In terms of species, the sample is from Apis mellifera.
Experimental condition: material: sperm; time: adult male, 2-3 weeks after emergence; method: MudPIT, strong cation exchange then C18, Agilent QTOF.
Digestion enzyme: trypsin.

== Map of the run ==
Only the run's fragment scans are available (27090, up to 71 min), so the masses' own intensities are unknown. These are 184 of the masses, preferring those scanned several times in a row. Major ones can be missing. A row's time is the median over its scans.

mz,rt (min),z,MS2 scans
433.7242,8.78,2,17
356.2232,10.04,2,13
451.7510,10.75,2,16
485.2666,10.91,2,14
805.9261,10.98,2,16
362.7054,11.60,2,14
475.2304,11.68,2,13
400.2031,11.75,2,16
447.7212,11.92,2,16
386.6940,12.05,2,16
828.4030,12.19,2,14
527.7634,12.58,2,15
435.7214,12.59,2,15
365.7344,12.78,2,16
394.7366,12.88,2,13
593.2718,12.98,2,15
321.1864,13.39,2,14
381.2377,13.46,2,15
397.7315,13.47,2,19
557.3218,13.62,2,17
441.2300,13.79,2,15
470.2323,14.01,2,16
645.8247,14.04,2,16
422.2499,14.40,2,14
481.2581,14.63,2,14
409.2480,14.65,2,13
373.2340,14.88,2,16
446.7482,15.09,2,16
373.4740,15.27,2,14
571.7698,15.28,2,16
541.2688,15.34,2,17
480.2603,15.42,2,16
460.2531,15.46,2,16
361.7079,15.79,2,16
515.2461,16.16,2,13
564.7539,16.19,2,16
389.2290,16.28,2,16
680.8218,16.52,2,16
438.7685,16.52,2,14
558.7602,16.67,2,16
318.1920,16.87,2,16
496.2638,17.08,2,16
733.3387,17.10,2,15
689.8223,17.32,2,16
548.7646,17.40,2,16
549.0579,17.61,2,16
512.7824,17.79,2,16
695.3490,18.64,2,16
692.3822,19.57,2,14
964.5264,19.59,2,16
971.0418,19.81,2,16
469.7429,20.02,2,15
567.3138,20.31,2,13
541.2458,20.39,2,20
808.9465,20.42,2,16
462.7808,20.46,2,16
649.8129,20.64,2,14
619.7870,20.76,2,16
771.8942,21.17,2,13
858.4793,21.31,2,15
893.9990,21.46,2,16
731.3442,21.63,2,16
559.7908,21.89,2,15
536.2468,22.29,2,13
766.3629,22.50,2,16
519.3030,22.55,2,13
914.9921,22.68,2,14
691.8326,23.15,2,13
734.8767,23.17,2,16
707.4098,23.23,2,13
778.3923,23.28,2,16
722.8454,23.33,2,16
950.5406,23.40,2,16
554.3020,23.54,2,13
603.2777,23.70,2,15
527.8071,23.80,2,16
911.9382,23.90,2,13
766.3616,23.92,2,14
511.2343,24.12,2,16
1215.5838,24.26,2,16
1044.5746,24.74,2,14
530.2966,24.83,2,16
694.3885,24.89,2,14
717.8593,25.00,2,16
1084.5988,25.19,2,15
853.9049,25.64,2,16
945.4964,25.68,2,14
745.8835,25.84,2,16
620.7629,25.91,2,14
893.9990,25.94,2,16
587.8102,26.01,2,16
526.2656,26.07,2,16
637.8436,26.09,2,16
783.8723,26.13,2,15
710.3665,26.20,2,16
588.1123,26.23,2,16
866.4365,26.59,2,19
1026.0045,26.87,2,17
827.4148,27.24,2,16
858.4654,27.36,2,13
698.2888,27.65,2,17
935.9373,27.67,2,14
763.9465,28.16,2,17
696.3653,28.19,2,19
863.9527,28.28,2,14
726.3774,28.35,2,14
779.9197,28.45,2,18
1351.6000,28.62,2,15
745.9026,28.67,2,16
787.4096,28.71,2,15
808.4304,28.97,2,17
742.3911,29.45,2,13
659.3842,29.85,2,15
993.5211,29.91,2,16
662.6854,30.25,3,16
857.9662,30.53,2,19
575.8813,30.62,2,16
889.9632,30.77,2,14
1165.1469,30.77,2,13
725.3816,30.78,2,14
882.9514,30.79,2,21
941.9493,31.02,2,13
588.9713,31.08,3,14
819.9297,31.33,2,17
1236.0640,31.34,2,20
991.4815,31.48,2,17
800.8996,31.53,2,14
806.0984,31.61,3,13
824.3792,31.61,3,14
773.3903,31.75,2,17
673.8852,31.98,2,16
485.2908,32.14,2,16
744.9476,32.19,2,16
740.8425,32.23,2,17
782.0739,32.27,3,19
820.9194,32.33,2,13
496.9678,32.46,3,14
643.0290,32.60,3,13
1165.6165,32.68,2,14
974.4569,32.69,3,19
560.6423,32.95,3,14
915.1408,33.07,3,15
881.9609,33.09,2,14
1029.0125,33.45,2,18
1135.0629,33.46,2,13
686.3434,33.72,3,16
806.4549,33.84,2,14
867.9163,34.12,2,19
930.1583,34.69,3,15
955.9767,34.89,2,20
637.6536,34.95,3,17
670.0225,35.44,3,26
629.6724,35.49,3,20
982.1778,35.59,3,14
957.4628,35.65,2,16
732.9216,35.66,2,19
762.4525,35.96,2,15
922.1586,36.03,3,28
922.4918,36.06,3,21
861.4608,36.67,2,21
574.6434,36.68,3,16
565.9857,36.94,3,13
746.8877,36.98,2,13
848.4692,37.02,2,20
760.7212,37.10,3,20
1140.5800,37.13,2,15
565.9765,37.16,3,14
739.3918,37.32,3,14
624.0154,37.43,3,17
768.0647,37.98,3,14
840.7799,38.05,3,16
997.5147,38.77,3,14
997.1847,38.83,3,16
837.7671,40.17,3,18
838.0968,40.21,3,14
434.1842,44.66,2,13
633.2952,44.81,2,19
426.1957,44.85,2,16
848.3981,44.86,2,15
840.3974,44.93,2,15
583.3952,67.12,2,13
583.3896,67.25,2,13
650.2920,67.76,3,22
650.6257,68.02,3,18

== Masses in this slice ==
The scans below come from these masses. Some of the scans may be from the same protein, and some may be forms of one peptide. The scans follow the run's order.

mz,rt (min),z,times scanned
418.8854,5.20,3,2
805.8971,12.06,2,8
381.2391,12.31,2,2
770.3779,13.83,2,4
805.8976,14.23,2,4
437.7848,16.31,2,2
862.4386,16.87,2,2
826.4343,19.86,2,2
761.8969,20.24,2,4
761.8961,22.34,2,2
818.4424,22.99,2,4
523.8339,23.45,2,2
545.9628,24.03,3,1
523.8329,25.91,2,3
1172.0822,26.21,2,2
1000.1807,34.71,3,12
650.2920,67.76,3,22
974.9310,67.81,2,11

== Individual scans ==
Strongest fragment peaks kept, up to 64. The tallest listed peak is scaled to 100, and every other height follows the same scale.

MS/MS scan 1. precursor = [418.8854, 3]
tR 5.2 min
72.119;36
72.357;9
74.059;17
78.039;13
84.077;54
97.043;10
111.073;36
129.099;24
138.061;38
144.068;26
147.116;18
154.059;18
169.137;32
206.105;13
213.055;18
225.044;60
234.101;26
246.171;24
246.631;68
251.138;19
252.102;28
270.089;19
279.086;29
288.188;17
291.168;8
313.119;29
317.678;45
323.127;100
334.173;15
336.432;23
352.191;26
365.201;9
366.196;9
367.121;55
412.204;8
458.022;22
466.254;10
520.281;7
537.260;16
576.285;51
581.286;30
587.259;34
Peak annotations: 147.12 y1 +K | 74.06 y1++ | 246.17 y2 +V | 576.29 y5 +NDT | 352.19 b3 +TLH | 466.25 b4 +N | 129.10 y1-H2O | 334.17 b3-H2O | 84.08 imm(K-NH3)
Leading candidate: TLHNNVNDTVK
Estimated confidence: 75%

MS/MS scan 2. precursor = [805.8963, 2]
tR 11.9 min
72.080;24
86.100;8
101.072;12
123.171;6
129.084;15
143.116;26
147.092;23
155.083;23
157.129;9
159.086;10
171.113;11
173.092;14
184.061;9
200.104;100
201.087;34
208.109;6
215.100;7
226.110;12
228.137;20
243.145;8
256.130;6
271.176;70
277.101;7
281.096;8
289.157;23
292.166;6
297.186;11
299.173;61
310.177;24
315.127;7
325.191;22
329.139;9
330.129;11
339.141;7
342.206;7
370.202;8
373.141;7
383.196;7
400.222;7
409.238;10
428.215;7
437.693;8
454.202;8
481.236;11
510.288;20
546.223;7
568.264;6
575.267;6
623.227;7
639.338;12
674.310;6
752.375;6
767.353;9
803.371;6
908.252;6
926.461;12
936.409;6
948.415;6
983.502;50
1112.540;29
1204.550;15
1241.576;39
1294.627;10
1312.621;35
Peak annotations: 310.18 y2 +YK | 409.24 y3 +V | 510.29 y4 +T | 639.34 y5 +E | 926.46 y8 +SSL | 983.50 y9 +G | 1112.54 y10 +E | 1241.58 y11 +E | 1312.62 y12 +A | 200.10 b3 +AGA | 299.17 b4 +V | 370.20 b5 +A | 292.17 y2-H2O | 1294.63 y12-H2O | 481.24 b6-H2O | 101.07 a2 | 271.18 a4 | 143.12 int. AV-CO | 171.11 int. AV | 173.09 int. AE-CO | 201.09 int. AE | 228.14 int. GAV | 330.13 int. AEE | 72.08 imm(V)
Leading candidate: AGAVAEEGSSLETVYK
Estimated confidence: 99%

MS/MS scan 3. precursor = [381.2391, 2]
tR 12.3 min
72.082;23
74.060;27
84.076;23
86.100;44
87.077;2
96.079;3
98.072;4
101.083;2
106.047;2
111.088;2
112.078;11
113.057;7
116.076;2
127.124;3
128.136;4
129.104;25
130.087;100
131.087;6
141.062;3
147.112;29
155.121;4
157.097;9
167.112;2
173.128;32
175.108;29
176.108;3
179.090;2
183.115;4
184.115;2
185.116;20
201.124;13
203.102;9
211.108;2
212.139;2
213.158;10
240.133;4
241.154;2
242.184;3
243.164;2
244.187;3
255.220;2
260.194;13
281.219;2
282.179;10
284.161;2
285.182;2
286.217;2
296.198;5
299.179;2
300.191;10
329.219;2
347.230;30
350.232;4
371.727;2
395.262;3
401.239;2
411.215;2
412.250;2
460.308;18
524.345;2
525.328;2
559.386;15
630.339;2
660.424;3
Peak annotations: 147.11 y1 +K | 260.19 y2 +L | 347.23 y3 +S | 460.31 y4 +L | 559.39 y5 +V | 660.42 y6 +T | 203.10 b2 +TT | 129.10 y1-H2O | 130.09 y1-NH3 | 242.18 y2-H2O | 243.16 y2-NH3 | 329.22 y3-H2O | 284.16 b3-H2O | 74.06 a1 | 175.11 a2 | 173.13 int. TV-CO | 183.12 int. TV-H2O | 201.12 int. TV | 213.16 int. VL | 282.18 int. VLS-H2O | 300.19 int. VLS | 401.24 int. TVLS | 72.08 imm(V) | 131.09 y1-NH3 isotope | 176.11 a2 isotope
Leading candidate: TTVLSLK
Estimated confidence: 99%

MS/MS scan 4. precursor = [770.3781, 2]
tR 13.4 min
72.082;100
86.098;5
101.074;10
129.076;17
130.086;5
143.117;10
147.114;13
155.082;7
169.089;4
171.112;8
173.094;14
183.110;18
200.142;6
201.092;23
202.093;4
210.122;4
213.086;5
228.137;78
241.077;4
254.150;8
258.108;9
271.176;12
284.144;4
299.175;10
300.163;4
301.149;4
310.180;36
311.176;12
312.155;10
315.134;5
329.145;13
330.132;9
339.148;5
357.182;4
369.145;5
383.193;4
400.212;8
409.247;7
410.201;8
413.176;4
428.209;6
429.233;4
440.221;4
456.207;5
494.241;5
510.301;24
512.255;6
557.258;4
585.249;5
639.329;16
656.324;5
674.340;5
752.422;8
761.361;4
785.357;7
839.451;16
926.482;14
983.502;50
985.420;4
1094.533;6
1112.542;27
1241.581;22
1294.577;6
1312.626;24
Against scan 2, the neutral mass is about 71.04 Da lighter. Recurring here: that scan's y3, y4, y5, y8, y9, y10, y11 and y12. Shifted by that mass: scan 2's b4 to 228.14 (b3 here).
Peak annotations: 147.11 y1 +K | 310.18 y2 +Y | 409.25 y3 +V | 510.30 y4 +T | 639.33 y5 +E | 752.42 y6 +L | 839.45 y7 +S | 926.48 y8 +S | 983.50 y9 +G | 1112.54 y10 +E | 1241.58 y11 +E | 1312.63 y12 +A | 228.14 b3 +GAV | 299.18 b4 +A | 428.21 b5 +E | 557.26 b6 +E | 130.09 y1-NH3 | 1094.53 y10-H2O | 1294.58 y12-H2O | 210.12 b3-H2O | 410.20 b5-H2O | 101.07 a2 | 200.14 a3 | 271.18 a4 | 761.36 p-H2O++ | 143.12 int. AV-CO | 171.11 int. AV | 330.13 int. AEE | 72.08 imm(V) | 86.10 imm(L/I)
Leading candidate: GAVAEEGSSLETVYK
Estimated confidence: 99%

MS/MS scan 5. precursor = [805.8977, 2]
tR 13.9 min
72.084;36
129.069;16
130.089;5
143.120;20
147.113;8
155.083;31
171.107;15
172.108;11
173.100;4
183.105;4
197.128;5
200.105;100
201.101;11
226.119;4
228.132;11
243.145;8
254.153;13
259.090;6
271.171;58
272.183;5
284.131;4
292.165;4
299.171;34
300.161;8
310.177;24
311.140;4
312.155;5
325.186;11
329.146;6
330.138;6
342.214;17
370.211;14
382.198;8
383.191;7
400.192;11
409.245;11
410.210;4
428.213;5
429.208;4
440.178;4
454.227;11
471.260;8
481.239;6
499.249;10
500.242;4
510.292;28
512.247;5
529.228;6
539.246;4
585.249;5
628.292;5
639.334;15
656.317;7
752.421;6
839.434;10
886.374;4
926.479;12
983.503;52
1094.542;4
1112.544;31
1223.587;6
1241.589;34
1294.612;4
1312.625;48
Same precursor as scan 2, but 2 min later. The peaks in common include scan 2's y3, y4, y5, y8, y9, y10, y11 and y12.
Peak annotations: 147.11 y1 +K | 310.18 y2 +Y | 409.25 y3 +V | 510.29 y4 +T | 639.33 y5 +E | 752.42 y6 +L | 926.48 y8 +SS | 983.50 y9 +G | 1112.54 y10 +E | 1241.59 y11 +E | 1312.63 y12 +A | 200.11 b3 +AGA | 299.17 b4 +V | 370.21 b5 +A | 499.25 b6 +E | 628.29 b7 +E | 130.09 y1-NH3 | 292.17 y2-H2O | 1094.54 y10-H2O | 1223.59 y11-H2O | 1294.61 y12-H2O | 481.24 b6-H2O | 172.11 a3 | 342.21 a5 | 471.26 a6 | 228.13 int. GAV | 259.09 int. EE | 300.16 int. VAE
Leading candidate: AGAVAEEGSSLETVYK
Estimated confidence: 99%

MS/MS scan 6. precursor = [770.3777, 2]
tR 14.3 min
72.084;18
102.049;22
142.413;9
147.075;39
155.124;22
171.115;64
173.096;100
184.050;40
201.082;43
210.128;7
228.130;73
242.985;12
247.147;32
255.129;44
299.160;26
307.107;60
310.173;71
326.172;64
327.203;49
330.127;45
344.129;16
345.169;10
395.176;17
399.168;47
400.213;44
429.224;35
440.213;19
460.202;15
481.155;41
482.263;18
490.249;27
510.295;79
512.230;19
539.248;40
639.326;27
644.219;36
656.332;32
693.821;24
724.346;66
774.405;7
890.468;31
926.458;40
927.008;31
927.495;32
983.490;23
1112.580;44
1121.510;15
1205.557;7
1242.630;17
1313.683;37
The same precursor as scan 4. Recurring here: that scan's b3, y2, y4, y5 and y9.
Peak annotations: 310.17 y2 +YK | 510.30 y4 +TV | 639.33 y5 +E | 926.46 y8 +SSL | 983.49 y9 +G | 1112.58 y10 +E | 228.13 b3 +GAV | 299.16 b4 +A | 210.13 b3-H2O | 539.25 b6-H2O | 330.13 int. AEE | 345.17 int. GSSL
Leading candidate: GAVAEEGSSLETVYK
Estimated confidence: 99%

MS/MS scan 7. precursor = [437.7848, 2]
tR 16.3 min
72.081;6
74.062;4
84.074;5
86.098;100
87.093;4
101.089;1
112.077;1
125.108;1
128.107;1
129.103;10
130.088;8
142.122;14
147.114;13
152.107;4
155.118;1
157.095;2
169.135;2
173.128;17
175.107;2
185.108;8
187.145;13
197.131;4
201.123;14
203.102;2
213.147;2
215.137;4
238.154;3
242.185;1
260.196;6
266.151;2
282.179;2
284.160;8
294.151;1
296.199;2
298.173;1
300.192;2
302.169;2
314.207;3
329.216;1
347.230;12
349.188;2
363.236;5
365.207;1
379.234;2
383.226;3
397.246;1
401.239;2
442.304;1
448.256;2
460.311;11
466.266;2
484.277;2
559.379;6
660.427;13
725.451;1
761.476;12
Relative to scan 3, this peptide measures about 113.09 Da heavier. Recurring here: that scan's y1, y2, y3, y4, y5 and y6.
Peak annotations: 147.11 y1 +K | 260.20 y2 +L | 347.23 y3 +S | 460.31 y4 +L | 559.38 y5 +V | 660.43 y6 +T | 761.48 y7 +T | 215.14 b2 +IT | 129.10 y1-H2O | 130.09 y1-NH3 | 242.19 y2-H2O | 329.22 y3-H2O | 442.30 y4-H2O | 197.13 b2-H2O | 298.17 b3-H2O | 397.25 b4-H2O | 187.15 a2 | 173.13 int. TV-CO | 175.11 int. TT-CO | 201.12 int. TV | 203.10 int. TT | 282.18 int. VLS-H2O | 284.16 int. TTV-H2O | 296.20 int. TVL-H2O | 300.19 int. VLS | 302.17 int. TTV | 314.21 int. TVL | 401.24 int. TVLS | 72.08 imm(V) | 74.06 imm(T) | 86.10 imm(L/I)
Leading candidate: ITTVLSLK
Estimated confidence: 99%

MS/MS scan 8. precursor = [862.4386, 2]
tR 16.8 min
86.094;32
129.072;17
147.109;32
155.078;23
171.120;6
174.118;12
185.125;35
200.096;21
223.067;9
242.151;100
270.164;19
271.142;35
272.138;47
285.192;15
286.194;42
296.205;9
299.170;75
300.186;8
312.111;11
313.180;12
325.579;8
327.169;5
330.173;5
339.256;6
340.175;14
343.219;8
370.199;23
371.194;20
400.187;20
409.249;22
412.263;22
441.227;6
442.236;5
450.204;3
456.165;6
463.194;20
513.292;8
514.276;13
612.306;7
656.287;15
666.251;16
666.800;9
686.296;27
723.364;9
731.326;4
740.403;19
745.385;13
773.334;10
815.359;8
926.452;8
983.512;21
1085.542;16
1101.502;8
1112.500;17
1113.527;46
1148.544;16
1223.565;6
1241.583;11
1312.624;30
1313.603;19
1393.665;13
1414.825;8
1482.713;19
Against scan 5, the neutral mass is about 113.08 Da heavier. The peaks in common include that scan's y1, y3, y9, y11 and y12. Shifted by that mass: scan 5's b3 to 313.18 (b4 here), b4 to 412.26 (b5 here).
Peak annotations: 147.11 y1 +K | 409.25 y3 +VY | 926.45 y8 | 983.51 y9 +G | 1112.50 y10 +E | 1241.58 y11 +E | 1312.62 y12 +A | 1482.71 y14 +AV | 185.13 b2 +IA | 242.15 b3 +G | 313.18 b4 +A | 412.26 b5 +V | 1085.54 b12 | 1223.57 y11-H2O | 612.31 y11-H2O++ | 1393.67 y13-H2O | 723.36 b8-H2O | 285.19 a4 | 299.17 int. AGAV | 371.19 int. AVAE | 86.09 imm(L/I)
Leading candidate: IAGAVAEEGSSLETVYK
Estimated confidence: 99%

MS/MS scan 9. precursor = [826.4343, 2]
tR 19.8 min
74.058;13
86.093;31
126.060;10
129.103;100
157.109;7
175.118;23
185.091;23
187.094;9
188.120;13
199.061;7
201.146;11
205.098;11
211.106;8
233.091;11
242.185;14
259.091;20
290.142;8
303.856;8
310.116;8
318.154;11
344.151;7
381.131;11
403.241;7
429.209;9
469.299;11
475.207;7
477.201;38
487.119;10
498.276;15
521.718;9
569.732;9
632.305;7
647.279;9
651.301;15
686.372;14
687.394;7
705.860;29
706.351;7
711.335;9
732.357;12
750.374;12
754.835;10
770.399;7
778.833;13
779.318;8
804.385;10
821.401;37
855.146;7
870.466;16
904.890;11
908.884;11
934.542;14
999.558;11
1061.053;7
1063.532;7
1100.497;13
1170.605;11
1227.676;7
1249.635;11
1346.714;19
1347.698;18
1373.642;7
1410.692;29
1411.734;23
Peak annotations: 175.12 y1 +R | 290.14 y2 +D | 750.37 y6 | 821.40 y7 +A | 1063.53 y9 +EI | 1410.69 y12 +PSY | 705.86 y12++ | 242.19 b2 +LK | 1249.64 b11 | 157.11 y1-H2O | 686.37 y6-CH4SO | 732.36 y6-H2O | 804.39 y7-NH3 | 477.20 int. PSYE | 86.09 imm(L/I) | 706.35 y12++ isotope
Leading candidate: LKPSYEIASLM[+15.9949]LDR
Estimated confidence: 99%

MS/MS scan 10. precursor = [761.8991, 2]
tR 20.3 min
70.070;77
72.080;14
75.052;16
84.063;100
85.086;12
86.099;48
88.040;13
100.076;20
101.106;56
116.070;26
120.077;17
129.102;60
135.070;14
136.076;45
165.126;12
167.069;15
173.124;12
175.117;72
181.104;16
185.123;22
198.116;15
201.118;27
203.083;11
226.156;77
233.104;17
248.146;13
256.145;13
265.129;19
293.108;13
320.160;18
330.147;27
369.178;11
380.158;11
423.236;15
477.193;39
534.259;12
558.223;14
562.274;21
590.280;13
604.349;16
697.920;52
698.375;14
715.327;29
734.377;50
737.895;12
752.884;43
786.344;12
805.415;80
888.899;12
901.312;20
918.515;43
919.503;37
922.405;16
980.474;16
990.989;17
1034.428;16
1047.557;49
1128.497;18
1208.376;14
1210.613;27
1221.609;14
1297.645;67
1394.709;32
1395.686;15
Peak annotations: 175.12 y1 +R | 534.26 y4 +MLD | 734.38 y6 +SL | 805.42 y7 +A | 918.52 y8 +I | 1047.56 y9 +E | 1210.61 y10 +Y | 1297.65 y11 +S | 1394.71 y12 +P | 226.16 b2 +KP | 101.11 a1 | 752.88 p-H2O++ | 477.19 int. PSYE | 590.28 int. PSYEI | 86.10 imm(L/I) | 88.04 imm(D) | 136.08 imm(Y) | 919.50 y8 isotope
Leading candidate: KPSYEIASLMLDR
Estimated confidence: 99%

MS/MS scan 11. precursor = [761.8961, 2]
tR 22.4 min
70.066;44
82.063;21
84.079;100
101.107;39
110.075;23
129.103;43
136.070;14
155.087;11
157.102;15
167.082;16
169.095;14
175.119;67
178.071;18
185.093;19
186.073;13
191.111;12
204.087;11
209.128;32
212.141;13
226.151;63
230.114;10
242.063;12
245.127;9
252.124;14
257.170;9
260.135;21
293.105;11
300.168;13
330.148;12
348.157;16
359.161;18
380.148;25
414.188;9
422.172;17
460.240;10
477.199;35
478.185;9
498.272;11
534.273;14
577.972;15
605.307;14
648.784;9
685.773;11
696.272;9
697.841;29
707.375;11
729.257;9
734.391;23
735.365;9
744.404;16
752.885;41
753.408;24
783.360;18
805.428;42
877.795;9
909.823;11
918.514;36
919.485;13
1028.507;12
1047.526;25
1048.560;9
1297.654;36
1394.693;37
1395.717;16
The same precursor as scan 10, but 2 min later. The peaks in common include scan 10's b2, y1, y4, y6, y7, y8, y11 and y12.
Peak annotations: 175.12 y1 +R | 534.27 y4 +MLD | 734.39 y6 +SL | 805.43 y7 +A | 918.51 y8 +I | 1297.65 y11 +SYE | 1394.69 y12 +P | 697.84 y12++ | 226.15 b2 +KP | 605.31 b5 +SYE | 209.13 b2-NH3 | 101.11 a1 | 752.89 p-H2O++ | 167.08 int. PS-H2O | 185.09 int. PS | 330.15 int. PSY-H2O | 348.16 int. PSY | 380.15 int. SYE | 477.20 int. PSYE | 70.07 imm(P) | 84.08 imm(K-NH3) | 1395.72 y12 isotope
Leading candidate: KPSYEIASLMLDR
Estimated confidence: 99%

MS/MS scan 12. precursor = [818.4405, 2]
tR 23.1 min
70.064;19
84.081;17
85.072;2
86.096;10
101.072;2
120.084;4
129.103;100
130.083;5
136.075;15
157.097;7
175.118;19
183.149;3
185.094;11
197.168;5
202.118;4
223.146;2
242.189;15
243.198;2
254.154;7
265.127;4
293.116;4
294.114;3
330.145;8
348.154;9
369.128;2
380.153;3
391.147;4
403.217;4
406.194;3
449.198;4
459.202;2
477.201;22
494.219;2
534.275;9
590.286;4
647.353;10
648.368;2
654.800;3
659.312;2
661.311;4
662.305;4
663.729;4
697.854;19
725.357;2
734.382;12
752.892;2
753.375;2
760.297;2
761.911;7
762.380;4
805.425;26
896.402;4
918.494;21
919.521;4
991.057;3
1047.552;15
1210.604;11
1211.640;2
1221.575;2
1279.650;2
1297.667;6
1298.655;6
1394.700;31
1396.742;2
Compared with scan 9, the neutral mass is about 15.99 Da lighter. The peaks in common include scan 9's b2 and y1. Moved by the same mass, divided by the ion's charge: scan 9's y6 to 734.38, y7 to 805.43, y9 to 1047.55, y12 to 1394.70, y12++ to 697.85.
Peak annotations: 175.12 y1 +R | 403.22 y3 +LD | 534.28 y4 +M | 647.35 y5 +L | 734.38 y6 +S | 805.43 y7 +A | 918.49 y8 +I | 1047.55 y9 +E | 1210.60 y10 +Y | 1297.67 y11 +S | 1394.70 y12 +P | 697.85 y12++ | 761.91 y13++ +K | 242.19 b2 +LK | 1279.65 y11-H2O | 752.89 y13-H2O++ | 753.38 y13-NH3++ | 157.10 int. PS-CO | 185.09 int. PS | 293.12 int. YE | 330.15 int. PSY-H2O | 348.15 int. PSY | 406.19 int. YEI | 477.20 int. PSYE | 590.29 int. PSYEI | 661.31 int. PSYEIA | 70.06 imm(P) | 84.08 imm(K-NH3) | 86.10 imm(L/I) | 136.08 imm(Y) | 1298.66 y11 isotope
Leading candidate: LKPSYEIASLMLDR
Estimated confidence: 99%

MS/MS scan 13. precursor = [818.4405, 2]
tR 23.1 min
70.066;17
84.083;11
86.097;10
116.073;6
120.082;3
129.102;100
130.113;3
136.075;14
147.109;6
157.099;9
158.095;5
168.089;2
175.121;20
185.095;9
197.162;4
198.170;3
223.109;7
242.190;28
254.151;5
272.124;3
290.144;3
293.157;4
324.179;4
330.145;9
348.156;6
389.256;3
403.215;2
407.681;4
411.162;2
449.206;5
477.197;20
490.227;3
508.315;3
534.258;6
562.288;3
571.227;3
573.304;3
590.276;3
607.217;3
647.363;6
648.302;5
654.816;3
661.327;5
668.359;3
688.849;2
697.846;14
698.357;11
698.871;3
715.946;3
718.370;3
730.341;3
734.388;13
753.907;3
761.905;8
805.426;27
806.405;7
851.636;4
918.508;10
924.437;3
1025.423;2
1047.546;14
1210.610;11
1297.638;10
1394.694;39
The same precursor as scan 12 and at about the same time. The peaks in common include that scan's y7, y8, y9, y10, y11, y12, y12++ and y13++.
Peak annotations: 175.12 y1 +R | 290.14 y2 +D | 403.22 y3 +L | 534.26 y4 +M | 647.36 y5 +L | 734.39 y6 +S | 805.43 y7 +A | 918.51 y8 +I | 1047.55 y9 +E | 1210.61 y10 +Y | 1297.64 y11 +S | 1394.69 y12 +P | 697.85 y12++ | 761.91 y13++ +K | 242.19 b2 +LK | 718.37 b6 | 158.10 y1-NH3 | 688.85 y12-H2O++ | 157.10 int. PS-CO | 185.10 int. PS | 330.15 int. PSY-H2O | 348.16 int. PSY | 477.20 int. PSYE | 590.28 int. PSYEI | 70.07 imm(P) | 84.08 imm(K-NH3) | 86.10 imm(L/I) | 136.08 imm(Y) | 698.36 y12++ isotope
Leading candidate: LKPSYEIASLMLDR
Estimated confidence: 99%

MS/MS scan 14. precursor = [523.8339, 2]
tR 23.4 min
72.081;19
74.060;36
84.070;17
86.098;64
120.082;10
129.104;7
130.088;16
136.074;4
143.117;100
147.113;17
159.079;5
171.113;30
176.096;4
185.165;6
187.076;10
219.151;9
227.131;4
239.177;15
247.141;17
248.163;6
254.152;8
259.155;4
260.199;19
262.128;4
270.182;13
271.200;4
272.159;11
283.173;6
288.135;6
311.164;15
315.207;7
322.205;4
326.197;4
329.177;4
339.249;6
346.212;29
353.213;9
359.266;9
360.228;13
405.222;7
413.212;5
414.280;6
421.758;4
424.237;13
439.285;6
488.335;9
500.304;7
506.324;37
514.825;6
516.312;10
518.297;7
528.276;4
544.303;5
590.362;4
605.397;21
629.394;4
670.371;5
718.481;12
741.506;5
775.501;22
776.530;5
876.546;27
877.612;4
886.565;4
Peak annotations: 147.11 y1 +K | 260.20 y2 +I | 359.27 y3 +V | 506.32 y4 +F | 605.40 y5 +V | 718.48 y6 +I | 775.50 y7 +G | 876.55 y8 +T | 171.11 b2 +GL | 272.16 b3 +T | 329.18 b4 +G | 129.10 y1-H2O | 130.09 y1-NH3 | 254.15 b3-H2O | 311.16 b4-H2O | 424.24 b5-H2O | 670.37 b7-H2O | 143.12 a2 | 514.83 p-H2O++ | 159.08 int. TG | 219.15 int. VF-CO | 247.14 int. VF | 270.18 int. GIV | 346.21 int. VFV | 360.23 int. IVF | 72.08 imm(V) | 74.06 imm(T) | 86.10 imm(L/I) | 120.08 imm(F)
Leading candidate: GLTGIVFVIK
Estimated confidence: 99%

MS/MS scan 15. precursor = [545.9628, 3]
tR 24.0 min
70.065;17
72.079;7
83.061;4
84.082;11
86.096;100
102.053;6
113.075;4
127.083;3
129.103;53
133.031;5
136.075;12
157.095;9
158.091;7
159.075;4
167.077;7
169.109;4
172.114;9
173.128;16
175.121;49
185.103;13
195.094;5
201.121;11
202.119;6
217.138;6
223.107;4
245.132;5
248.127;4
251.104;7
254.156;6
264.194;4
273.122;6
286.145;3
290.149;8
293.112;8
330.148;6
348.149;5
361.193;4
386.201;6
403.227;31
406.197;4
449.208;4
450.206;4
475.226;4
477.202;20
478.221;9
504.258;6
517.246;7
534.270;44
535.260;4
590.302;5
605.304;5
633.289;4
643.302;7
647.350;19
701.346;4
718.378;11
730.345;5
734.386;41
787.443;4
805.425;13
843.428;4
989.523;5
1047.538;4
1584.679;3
The same neutral mass as scan 12, in a different charge state. Recurring here: that scan's y1, y3, y4, y5, y6, y7 and y9.
Peak annotations: 175.12 y1 +R | 290.15 y2 +D | 403.23 y3 +L | 202.12 y3++ | 534.27 y4 +M | 647.35 y5 +L | 734.39 y6 +S | 805.43 y7 +A | 1047.54 y9 +EI | 718.38 b6 | 989.52 b9 +IAS | 158.09 y1-NH3 | 273.12 y2-NH3 | 386.20 y3-NH3 | 517.25 y4-NH3 | 787.44 y7-H2O | 701.35 b6-NH3 | 159.08 int. AS | 173.13 int. SL-CO | 201.12 int. SL | 217.14 int. LM-CO | 223.11 int. SY-CO | 245.13 int. LM | 251.10 int. SY | 293.11 int. YE | 330.15 int. PSY-H2O | 348.15 int. PSY | 406.20 int. YEI | 477.20 int. PSYE | 70.07 imm(P) | 84.08 imm(K-NH3) | 86.10 imm(L/I) | 102.05 imm(E) | 136.08 imm(Y)
Leading candidate: LKPSYEIASLMLDR
Estimated confidence: 98%

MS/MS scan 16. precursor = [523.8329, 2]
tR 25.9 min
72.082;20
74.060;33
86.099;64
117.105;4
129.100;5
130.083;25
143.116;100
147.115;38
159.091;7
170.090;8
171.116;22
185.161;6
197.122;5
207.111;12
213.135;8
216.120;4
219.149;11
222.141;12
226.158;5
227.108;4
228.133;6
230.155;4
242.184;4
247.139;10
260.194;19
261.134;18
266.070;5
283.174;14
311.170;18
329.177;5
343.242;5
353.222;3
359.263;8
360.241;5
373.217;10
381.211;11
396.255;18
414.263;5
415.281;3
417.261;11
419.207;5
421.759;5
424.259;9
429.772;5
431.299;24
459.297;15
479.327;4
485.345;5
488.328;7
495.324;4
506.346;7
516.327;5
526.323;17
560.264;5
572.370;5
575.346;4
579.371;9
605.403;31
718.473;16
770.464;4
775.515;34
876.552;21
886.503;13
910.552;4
Same precursor as scan 14, but 2 min later. Recurring here: that scan's b4, y1, y2, y3, y5, y6, y7 and y8.
Peak annotations: 147.12 y1 +K | 260.19 y2 +I | 359.26 y3 +V | 506.35 y4 +F | 605.40 y5 +V | 718.47 y6 +I | 775.52 y7 +G | 876.55 y8 +T | 495.32 y9++ +L | 171.12 b2 +GL | 329.18 b4 +TG | 129.10 y1-H2O | 130.08 y1-NH3 | 242.18 y2-H2O | 488.33 y4-H2O | 429.77 y8-H2O++ | 311.17 b4-H2O | 424.26 b5-H2O | 143.12 a2 | 459.30 int. IVFV | 72.08 imm(V) | 74.06 imm(T) | 86.10 imm(L/I)
Leading candidate: GLTGIVFVIK
Estimated confidence: 99%

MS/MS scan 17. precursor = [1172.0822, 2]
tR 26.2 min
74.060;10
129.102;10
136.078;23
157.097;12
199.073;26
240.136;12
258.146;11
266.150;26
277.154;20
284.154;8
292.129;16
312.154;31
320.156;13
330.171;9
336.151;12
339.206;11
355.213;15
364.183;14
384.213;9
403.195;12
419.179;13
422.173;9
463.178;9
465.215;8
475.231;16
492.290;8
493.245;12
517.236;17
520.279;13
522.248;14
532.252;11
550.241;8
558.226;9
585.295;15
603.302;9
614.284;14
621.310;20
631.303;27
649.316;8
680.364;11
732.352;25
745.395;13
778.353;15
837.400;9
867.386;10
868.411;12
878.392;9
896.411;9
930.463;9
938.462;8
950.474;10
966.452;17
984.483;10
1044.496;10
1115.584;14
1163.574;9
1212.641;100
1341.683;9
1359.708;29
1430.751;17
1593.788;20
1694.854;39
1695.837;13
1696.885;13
Peak annotations: 355.21 y3 +AHK | 745.40 y6 +YQV | 1115.58 y9 +QLE | 1212.64 y10 +P | 1359.71 y11 +F | 680.36 y11++ | 1430.75 y12 +A | 1593.79 y13 +Y | 1694.85 y14 +T | 330.17 b3 +ESL | 493.25 b4 +Y | 550.24 b5 +G | 649.32 b6 +V | 984.48 b9 +TYA | 129.10 y1-H2O | 1341.68 y11-H2O | 199.07 b2-H2O | 312.15 b3-H2O | 475.23 b4-H2O | 532.25 b5-H2O | 631.30 b6-H2O | 732.35 b7-H2O | 966.45 b9-H2O | 1163.57 p-NH3++ | 157.10 int. GV | 240.14 int. GVT-H2O | 258.15 int. GVT | 277.15 int. LY | 292.13 int. YQ | 320.16 int. YGV | 336.15 int. TYA | 339.21 int. PQL | 364.18 int. SLY | 74.06 imm(T) | 136.08 imm(Y) | 1695.84 y14 isotope
Leading candidate: ESLYGVTYAFPQLEYQVAHK
Estimated confidence: 99%

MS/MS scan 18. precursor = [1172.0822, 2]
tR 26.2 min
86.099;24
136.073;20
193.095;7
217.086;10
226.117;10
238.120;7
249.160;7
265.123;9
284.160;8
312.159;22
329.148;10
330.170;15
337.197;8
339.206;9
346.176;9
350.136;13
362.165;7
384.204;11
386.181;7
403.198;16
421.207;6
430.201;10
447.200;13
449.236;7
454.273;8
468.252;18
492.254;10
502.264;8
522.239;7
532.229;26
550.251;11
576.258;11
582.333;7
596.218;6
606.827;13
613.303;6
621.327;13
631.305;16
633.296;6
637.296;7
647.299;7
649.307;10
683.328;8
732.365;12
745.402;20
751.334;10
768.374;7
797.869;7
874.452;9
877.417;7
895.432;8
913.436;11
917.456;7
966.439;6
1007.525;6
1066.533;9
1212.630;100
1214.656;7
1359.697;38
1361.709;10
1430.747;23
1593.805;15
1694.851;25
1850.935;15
Same precursor as scan 17 and at about the same time. Recurring here: scan 17's b5, b6, y6, y10, y11, y12, y13 and y14.
Peak annotations: 454.27 y4 | 582.33 y5 +Q | 745.40 y6 +Y | 874.45 y7 +E | 1212.63 y10 +PQL | 606.83 y10++ | 1359.70 y11 +F | 1430.75 y12 +A | 1593.81 y13 +Y | 1694.85 y14 +T | 1850.94 y16 +GV | 1007.53 y17++ +Y | 217.09 b2 +ES | 330.17 b3 +L | 550.25 b5 +YG | 649.31 b6 +V | 913.44 b8 +TY | 337.20 y3-H2O | 917.46 y16-NH3++ | 312.16 b3-H2O | 532.23 b5-H2O | 631.31 b6-H2O | 732.37 b7-H2O | 895.43 b8-H2O | 966.44 b9-H2O | 621.33 a6 | 226.12 int. PQ | 265.12 int. TY | 339.21 int. PQL | 421.21 int. SLYG | 468.25 int. PQLE | 86.10 imm(L/I)
Leading candidate: ESLYGVTYAFPQLEYQVAHK
Estimated confidence: 99%

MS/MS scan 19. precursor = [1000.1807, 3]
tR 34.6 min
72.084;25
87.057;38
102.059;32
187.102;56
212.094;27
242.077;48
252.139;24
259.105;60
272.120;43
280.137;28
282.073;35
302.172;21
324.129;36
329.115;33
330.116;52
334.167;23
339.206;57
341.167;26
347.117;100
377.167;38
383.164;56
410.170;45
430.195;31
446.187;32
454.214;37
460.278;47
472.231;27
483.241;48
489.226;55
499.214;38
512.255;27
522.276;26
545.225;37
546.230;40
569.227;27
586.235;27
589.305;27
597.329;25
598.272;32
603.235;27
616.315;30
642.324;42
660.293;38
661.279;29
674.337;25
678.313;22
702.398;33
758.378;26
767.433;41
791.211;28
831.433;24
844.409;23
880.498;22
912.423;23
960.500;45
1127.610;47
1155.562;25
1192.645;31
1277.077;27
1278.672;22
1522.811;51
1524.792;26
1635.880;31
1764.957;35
Peak annotations: 460.28 y4 | 597.33 y5 +H | 767.43 y7 +VA | 880.50 y8 +I | 1522.81 y14 | 1635.88 y15 +L | 347.12 b4 | 446.19 b5 +V | 589.31 y11-NH3++ | 242.08 b3-H2O | 329.12 b4-H2O | 499.21 b6-H2O | 598.27 b7-H2O | 324.13 int. AHD | 87.06 imm(N)
Leading candidate: SGDSVAVMINNFGALSQLEQGIVAHDVVK
Estimated confidence: 90%

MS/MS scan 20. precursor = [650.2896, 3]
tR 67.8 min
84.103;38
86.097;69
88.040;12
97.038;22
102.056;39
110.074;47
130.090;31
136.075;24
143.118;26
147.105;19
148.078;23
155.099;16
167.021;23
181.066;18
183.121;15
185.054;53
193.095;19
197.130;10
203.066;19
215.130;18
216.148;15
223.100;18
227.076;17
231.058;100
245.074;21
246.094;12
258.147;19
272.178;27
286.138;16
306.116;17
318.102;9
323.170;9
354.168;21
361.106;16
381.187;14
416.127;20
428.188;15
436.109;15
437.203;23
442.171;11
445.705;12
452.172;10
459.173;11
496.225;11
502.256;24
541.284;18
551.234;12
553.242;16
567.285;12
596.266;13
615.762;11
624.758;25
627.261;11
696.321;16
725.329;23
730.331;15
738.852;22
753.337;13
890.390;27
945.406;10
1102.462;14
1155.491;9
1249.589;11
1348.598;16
Peak annotations: 496.23 y4 | 567.29 y5 +A | 696.32 y6 +E | 753.34 y7 +G | 890.39 y8 +H | 445.71 y8++ | 502.26 y9++ +I | 596.27 y11++ +MG | 738.85 y14++ +EVG | 231.06 b2 +DD | 627.26 b12++ | 130.09 y1-NH3 | 258.15 y2-H2O | 437.20 y8-NH3++ | 615.76 y12-H2O++ | 730.33 y14-NH3++ | 88.04 a1 | 203.07 a2 | 245.07 int. DE | 246.09 int. GMG | 286.14 int. EVG | 86.10 imm(L/I) | 102.06 imm(E) | 110.07 imm(H) | 136.08 imm(Y)
Leading candidate: DDEIEVGMGIHGEAGYEK
Estimated confidence: 99%

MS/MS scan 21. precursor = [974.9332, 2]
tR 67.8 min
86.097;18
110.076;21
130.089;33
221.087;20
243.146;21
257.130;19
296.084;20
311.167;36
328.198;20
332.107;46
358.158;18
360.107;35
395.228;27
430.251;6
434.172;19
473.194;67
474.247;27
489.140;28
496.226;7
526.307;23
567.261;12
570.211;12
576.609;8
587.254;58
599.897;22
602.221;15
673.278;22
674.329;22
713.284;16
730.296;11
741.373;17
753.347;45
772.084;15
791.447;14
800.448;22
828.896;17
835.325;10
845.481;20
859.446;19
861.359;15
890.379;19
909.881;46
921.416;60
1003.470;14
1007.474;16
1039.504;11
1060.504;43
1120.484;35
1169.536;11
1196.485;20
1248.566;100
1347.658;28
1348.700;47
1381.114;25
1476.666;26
The same neutral mass as scan 20, in a different charge state and at about the same time. Shared peaks include scan 20's y4, y7 and y8.
Peak annotations: 496.23 y4 | 567.26 y5 +A | 753.35 y7 +GE | 890.38 y8 +H | 1003.47 y9 +I | 1060.50 y10 +G | 1248.57 y12 +GM | 1347.66 y13 +V | 674.33 y13++ | 1476.67 y14 +E | 360.11 b3 +DDE | 473.19 b4 +I | 602.22 b5 +E | 1196.49 b11 | 130.09 y1-NH3 | 587.25 y11-H2O++ | 332.11 a3 | 221.09 int. GY | 358.16 int. DEI | 86.10 imm(L/I)
Leading candidate: DDEIEVGMGIHGEAGYEK
Estimated confidence: 99%

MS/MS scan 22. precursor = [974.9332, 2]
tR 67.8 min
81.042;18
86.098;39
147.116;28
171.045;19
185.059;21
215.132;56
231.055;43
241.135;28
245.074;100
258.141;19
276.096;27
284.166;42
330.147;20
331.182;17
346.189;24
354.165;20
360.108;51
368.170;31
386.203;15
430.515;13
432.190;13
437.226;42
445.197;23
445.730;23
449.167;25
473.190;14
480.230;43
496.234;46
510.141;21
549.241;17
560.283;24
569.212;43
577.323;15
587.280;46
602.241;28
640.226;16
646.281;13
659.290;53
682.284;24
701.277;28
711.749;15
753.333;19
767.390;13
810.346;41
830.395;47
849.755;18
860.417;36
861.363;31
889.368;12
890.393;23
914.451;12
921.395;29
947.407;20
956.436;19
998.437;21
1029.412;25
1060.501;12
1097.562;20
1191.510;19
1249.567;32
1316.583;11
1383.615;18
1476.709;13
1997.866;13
Same precursor as scan 21 and at about the same time. Shared peaks include that scan's b3, b4, y4, y7, y8 and y10.
Peak annotations: 147.12 y1 +K | 496.23 y4 +GYE | 753.33 y7 +GEA | 890.39 y8 +H | 1060.50 y10 +GI | 1191.51 y11 +M | 1476.71 y14 +EVG | 231.06 b2 +DD | 360.11 b3 +E | 473.19 b4 +I | 602.24 b5 +E | 701.28 b6 +V | 889.37 b8 +GM | 258.14 y2-H2O | 587.28 y11-H2O++ | 445.20 a4 | 861.36 a8 | 86.10 imm(L/I)
Leading candidate: DDEIEVGMGIHGEAGYEK
Estimated confidence: 99%

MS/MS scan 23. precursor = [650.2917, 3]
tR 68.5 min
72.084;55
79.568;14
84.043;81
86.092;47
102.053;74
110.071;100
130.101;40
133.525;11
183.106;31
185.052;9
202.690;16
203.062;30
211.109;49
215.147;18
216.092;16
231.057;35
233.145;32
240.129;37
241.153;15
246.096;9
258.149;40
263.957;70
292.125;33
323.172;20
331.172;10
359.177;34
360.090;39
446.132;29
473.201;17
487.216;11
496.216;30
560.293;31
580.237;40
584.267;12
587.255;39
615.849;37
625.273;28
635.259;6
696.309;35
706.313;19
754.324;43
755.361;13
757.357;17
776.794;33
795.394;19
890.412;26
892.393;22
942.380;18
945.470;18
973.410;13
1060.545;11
Same neutral mass as scan 22, at another charge. Recurring here: that scan's b2, b4 and y8.
Peak annotations: 696.31 y6 | 890.41 y8 +HG | 1060.55 y10 +GI | 795.39 y15++ | 231.06 b2 +DD | 360.09 b3 +E | 473.20 b4 +I | 258.15 y2-H2O | 211.11 y3-H2O++ | 587.26 y11-H2O++ | 203.06 a2 | 246.10 int. GMG | 359.18 int. GMGI | 487.22 int. DEIE | 72.08 imm(V) | 84.04 imm(E-H2O) | 102.05 imm(E) | 110.07 imm(H)
Leading candidate: DDEIEVGMGIHGEAGYEK
Estimated confidence: 70%

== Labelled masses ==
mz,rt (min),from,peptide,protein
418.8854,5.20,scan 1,TLHNNVNDTVK (uncertain),"Triokinase/FMN cyclase (A0A7M7R9E1), if the peptide is right"
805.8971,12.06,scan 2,AGAVAEEGSSLETVYK,Triokinase/FMN cyclase (A0A7M7R9E1)
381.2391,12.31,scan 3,TTVLSLK,Triokinase/FMN cyclase (A0A7M7R9E1)
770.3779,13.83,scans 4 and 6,GAVAEEGSSLETVYK,Triokinase/FMN cyclase (A0A7M7R9E1)
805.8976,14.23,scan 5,AGAVAEEGSSLETVYK,Triokinase/FMN cyclase (A0A7M7R9E1)
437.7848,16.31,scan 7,ITTVLSLK,Triokinase/FMN cyclase (A0A7M7R9E1)
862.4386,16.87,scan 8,IAGAVAEEGSSLETVYK,Triokinase/FMN cyclase (A0A7M7R9E1)
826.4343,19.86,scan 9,LKPSYEIASLM[+15.9949]LDR,Triokinase/FMN cyclase (A0A7M7R9E1)
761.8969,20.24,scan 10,KPSYEIASLMLDR,Triokinase/FMN cyclase (A0A7M7R9E1)
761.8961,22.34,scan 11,KPSYEIASLMLDR,Triokinase/FMN cyclase (A0A7M7R9E1)
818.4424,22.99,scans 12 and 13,LKPSYEIASLMLDR,Triokinase/FMN cyclase (A0A7M7R9E1)
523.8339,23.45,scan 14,GLTGIVFVIK,Triokinase/FMN cyclase (A0A7M7R9E1)
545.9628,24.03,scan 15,LKPSYEIASLMLDR,Triokinase/FMN cyclase (A0A7M7R9E1)
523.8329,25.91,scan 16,GLTGIVFVIK,Triokinase/FMN cyclase (A0A7M7R9E1)
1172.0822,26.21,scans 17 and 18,ESLYGVTYAFPQLEYQVAHK,Triokinase/FMN cyclase (A0A7M7R9E1)
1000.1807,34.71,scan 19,SGDSVAVMINNFGALSQLEQGIVAHDVVK,Triokinase/FMN cyclase (A0A7M7R9E1)
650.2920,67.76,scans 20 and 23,DDEIEVGMGIHGEAGYEK,Triokinase/FMN cyclase (A0A7M7R9E1)
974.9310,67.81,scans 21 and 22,DDEIEVGMGIHGEAGYEK,Triokinase/FMN cyclase (A0A7M7R9E1)

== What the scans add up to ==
- Scans 2, 3, 4, 5, 6, 7, 8, 9, 10, 11, 12, 13, 14, 15, 16, 17, 18, 19, 20, 21 and 22: 11 peptides of Triokinase/FMN cyclase (413697, A0A7M7R9E1). These scans cover residues 62-81, 200-226, 258-275 and 278-328 of its 627 residues. Scans 1 and 23 may belong here too.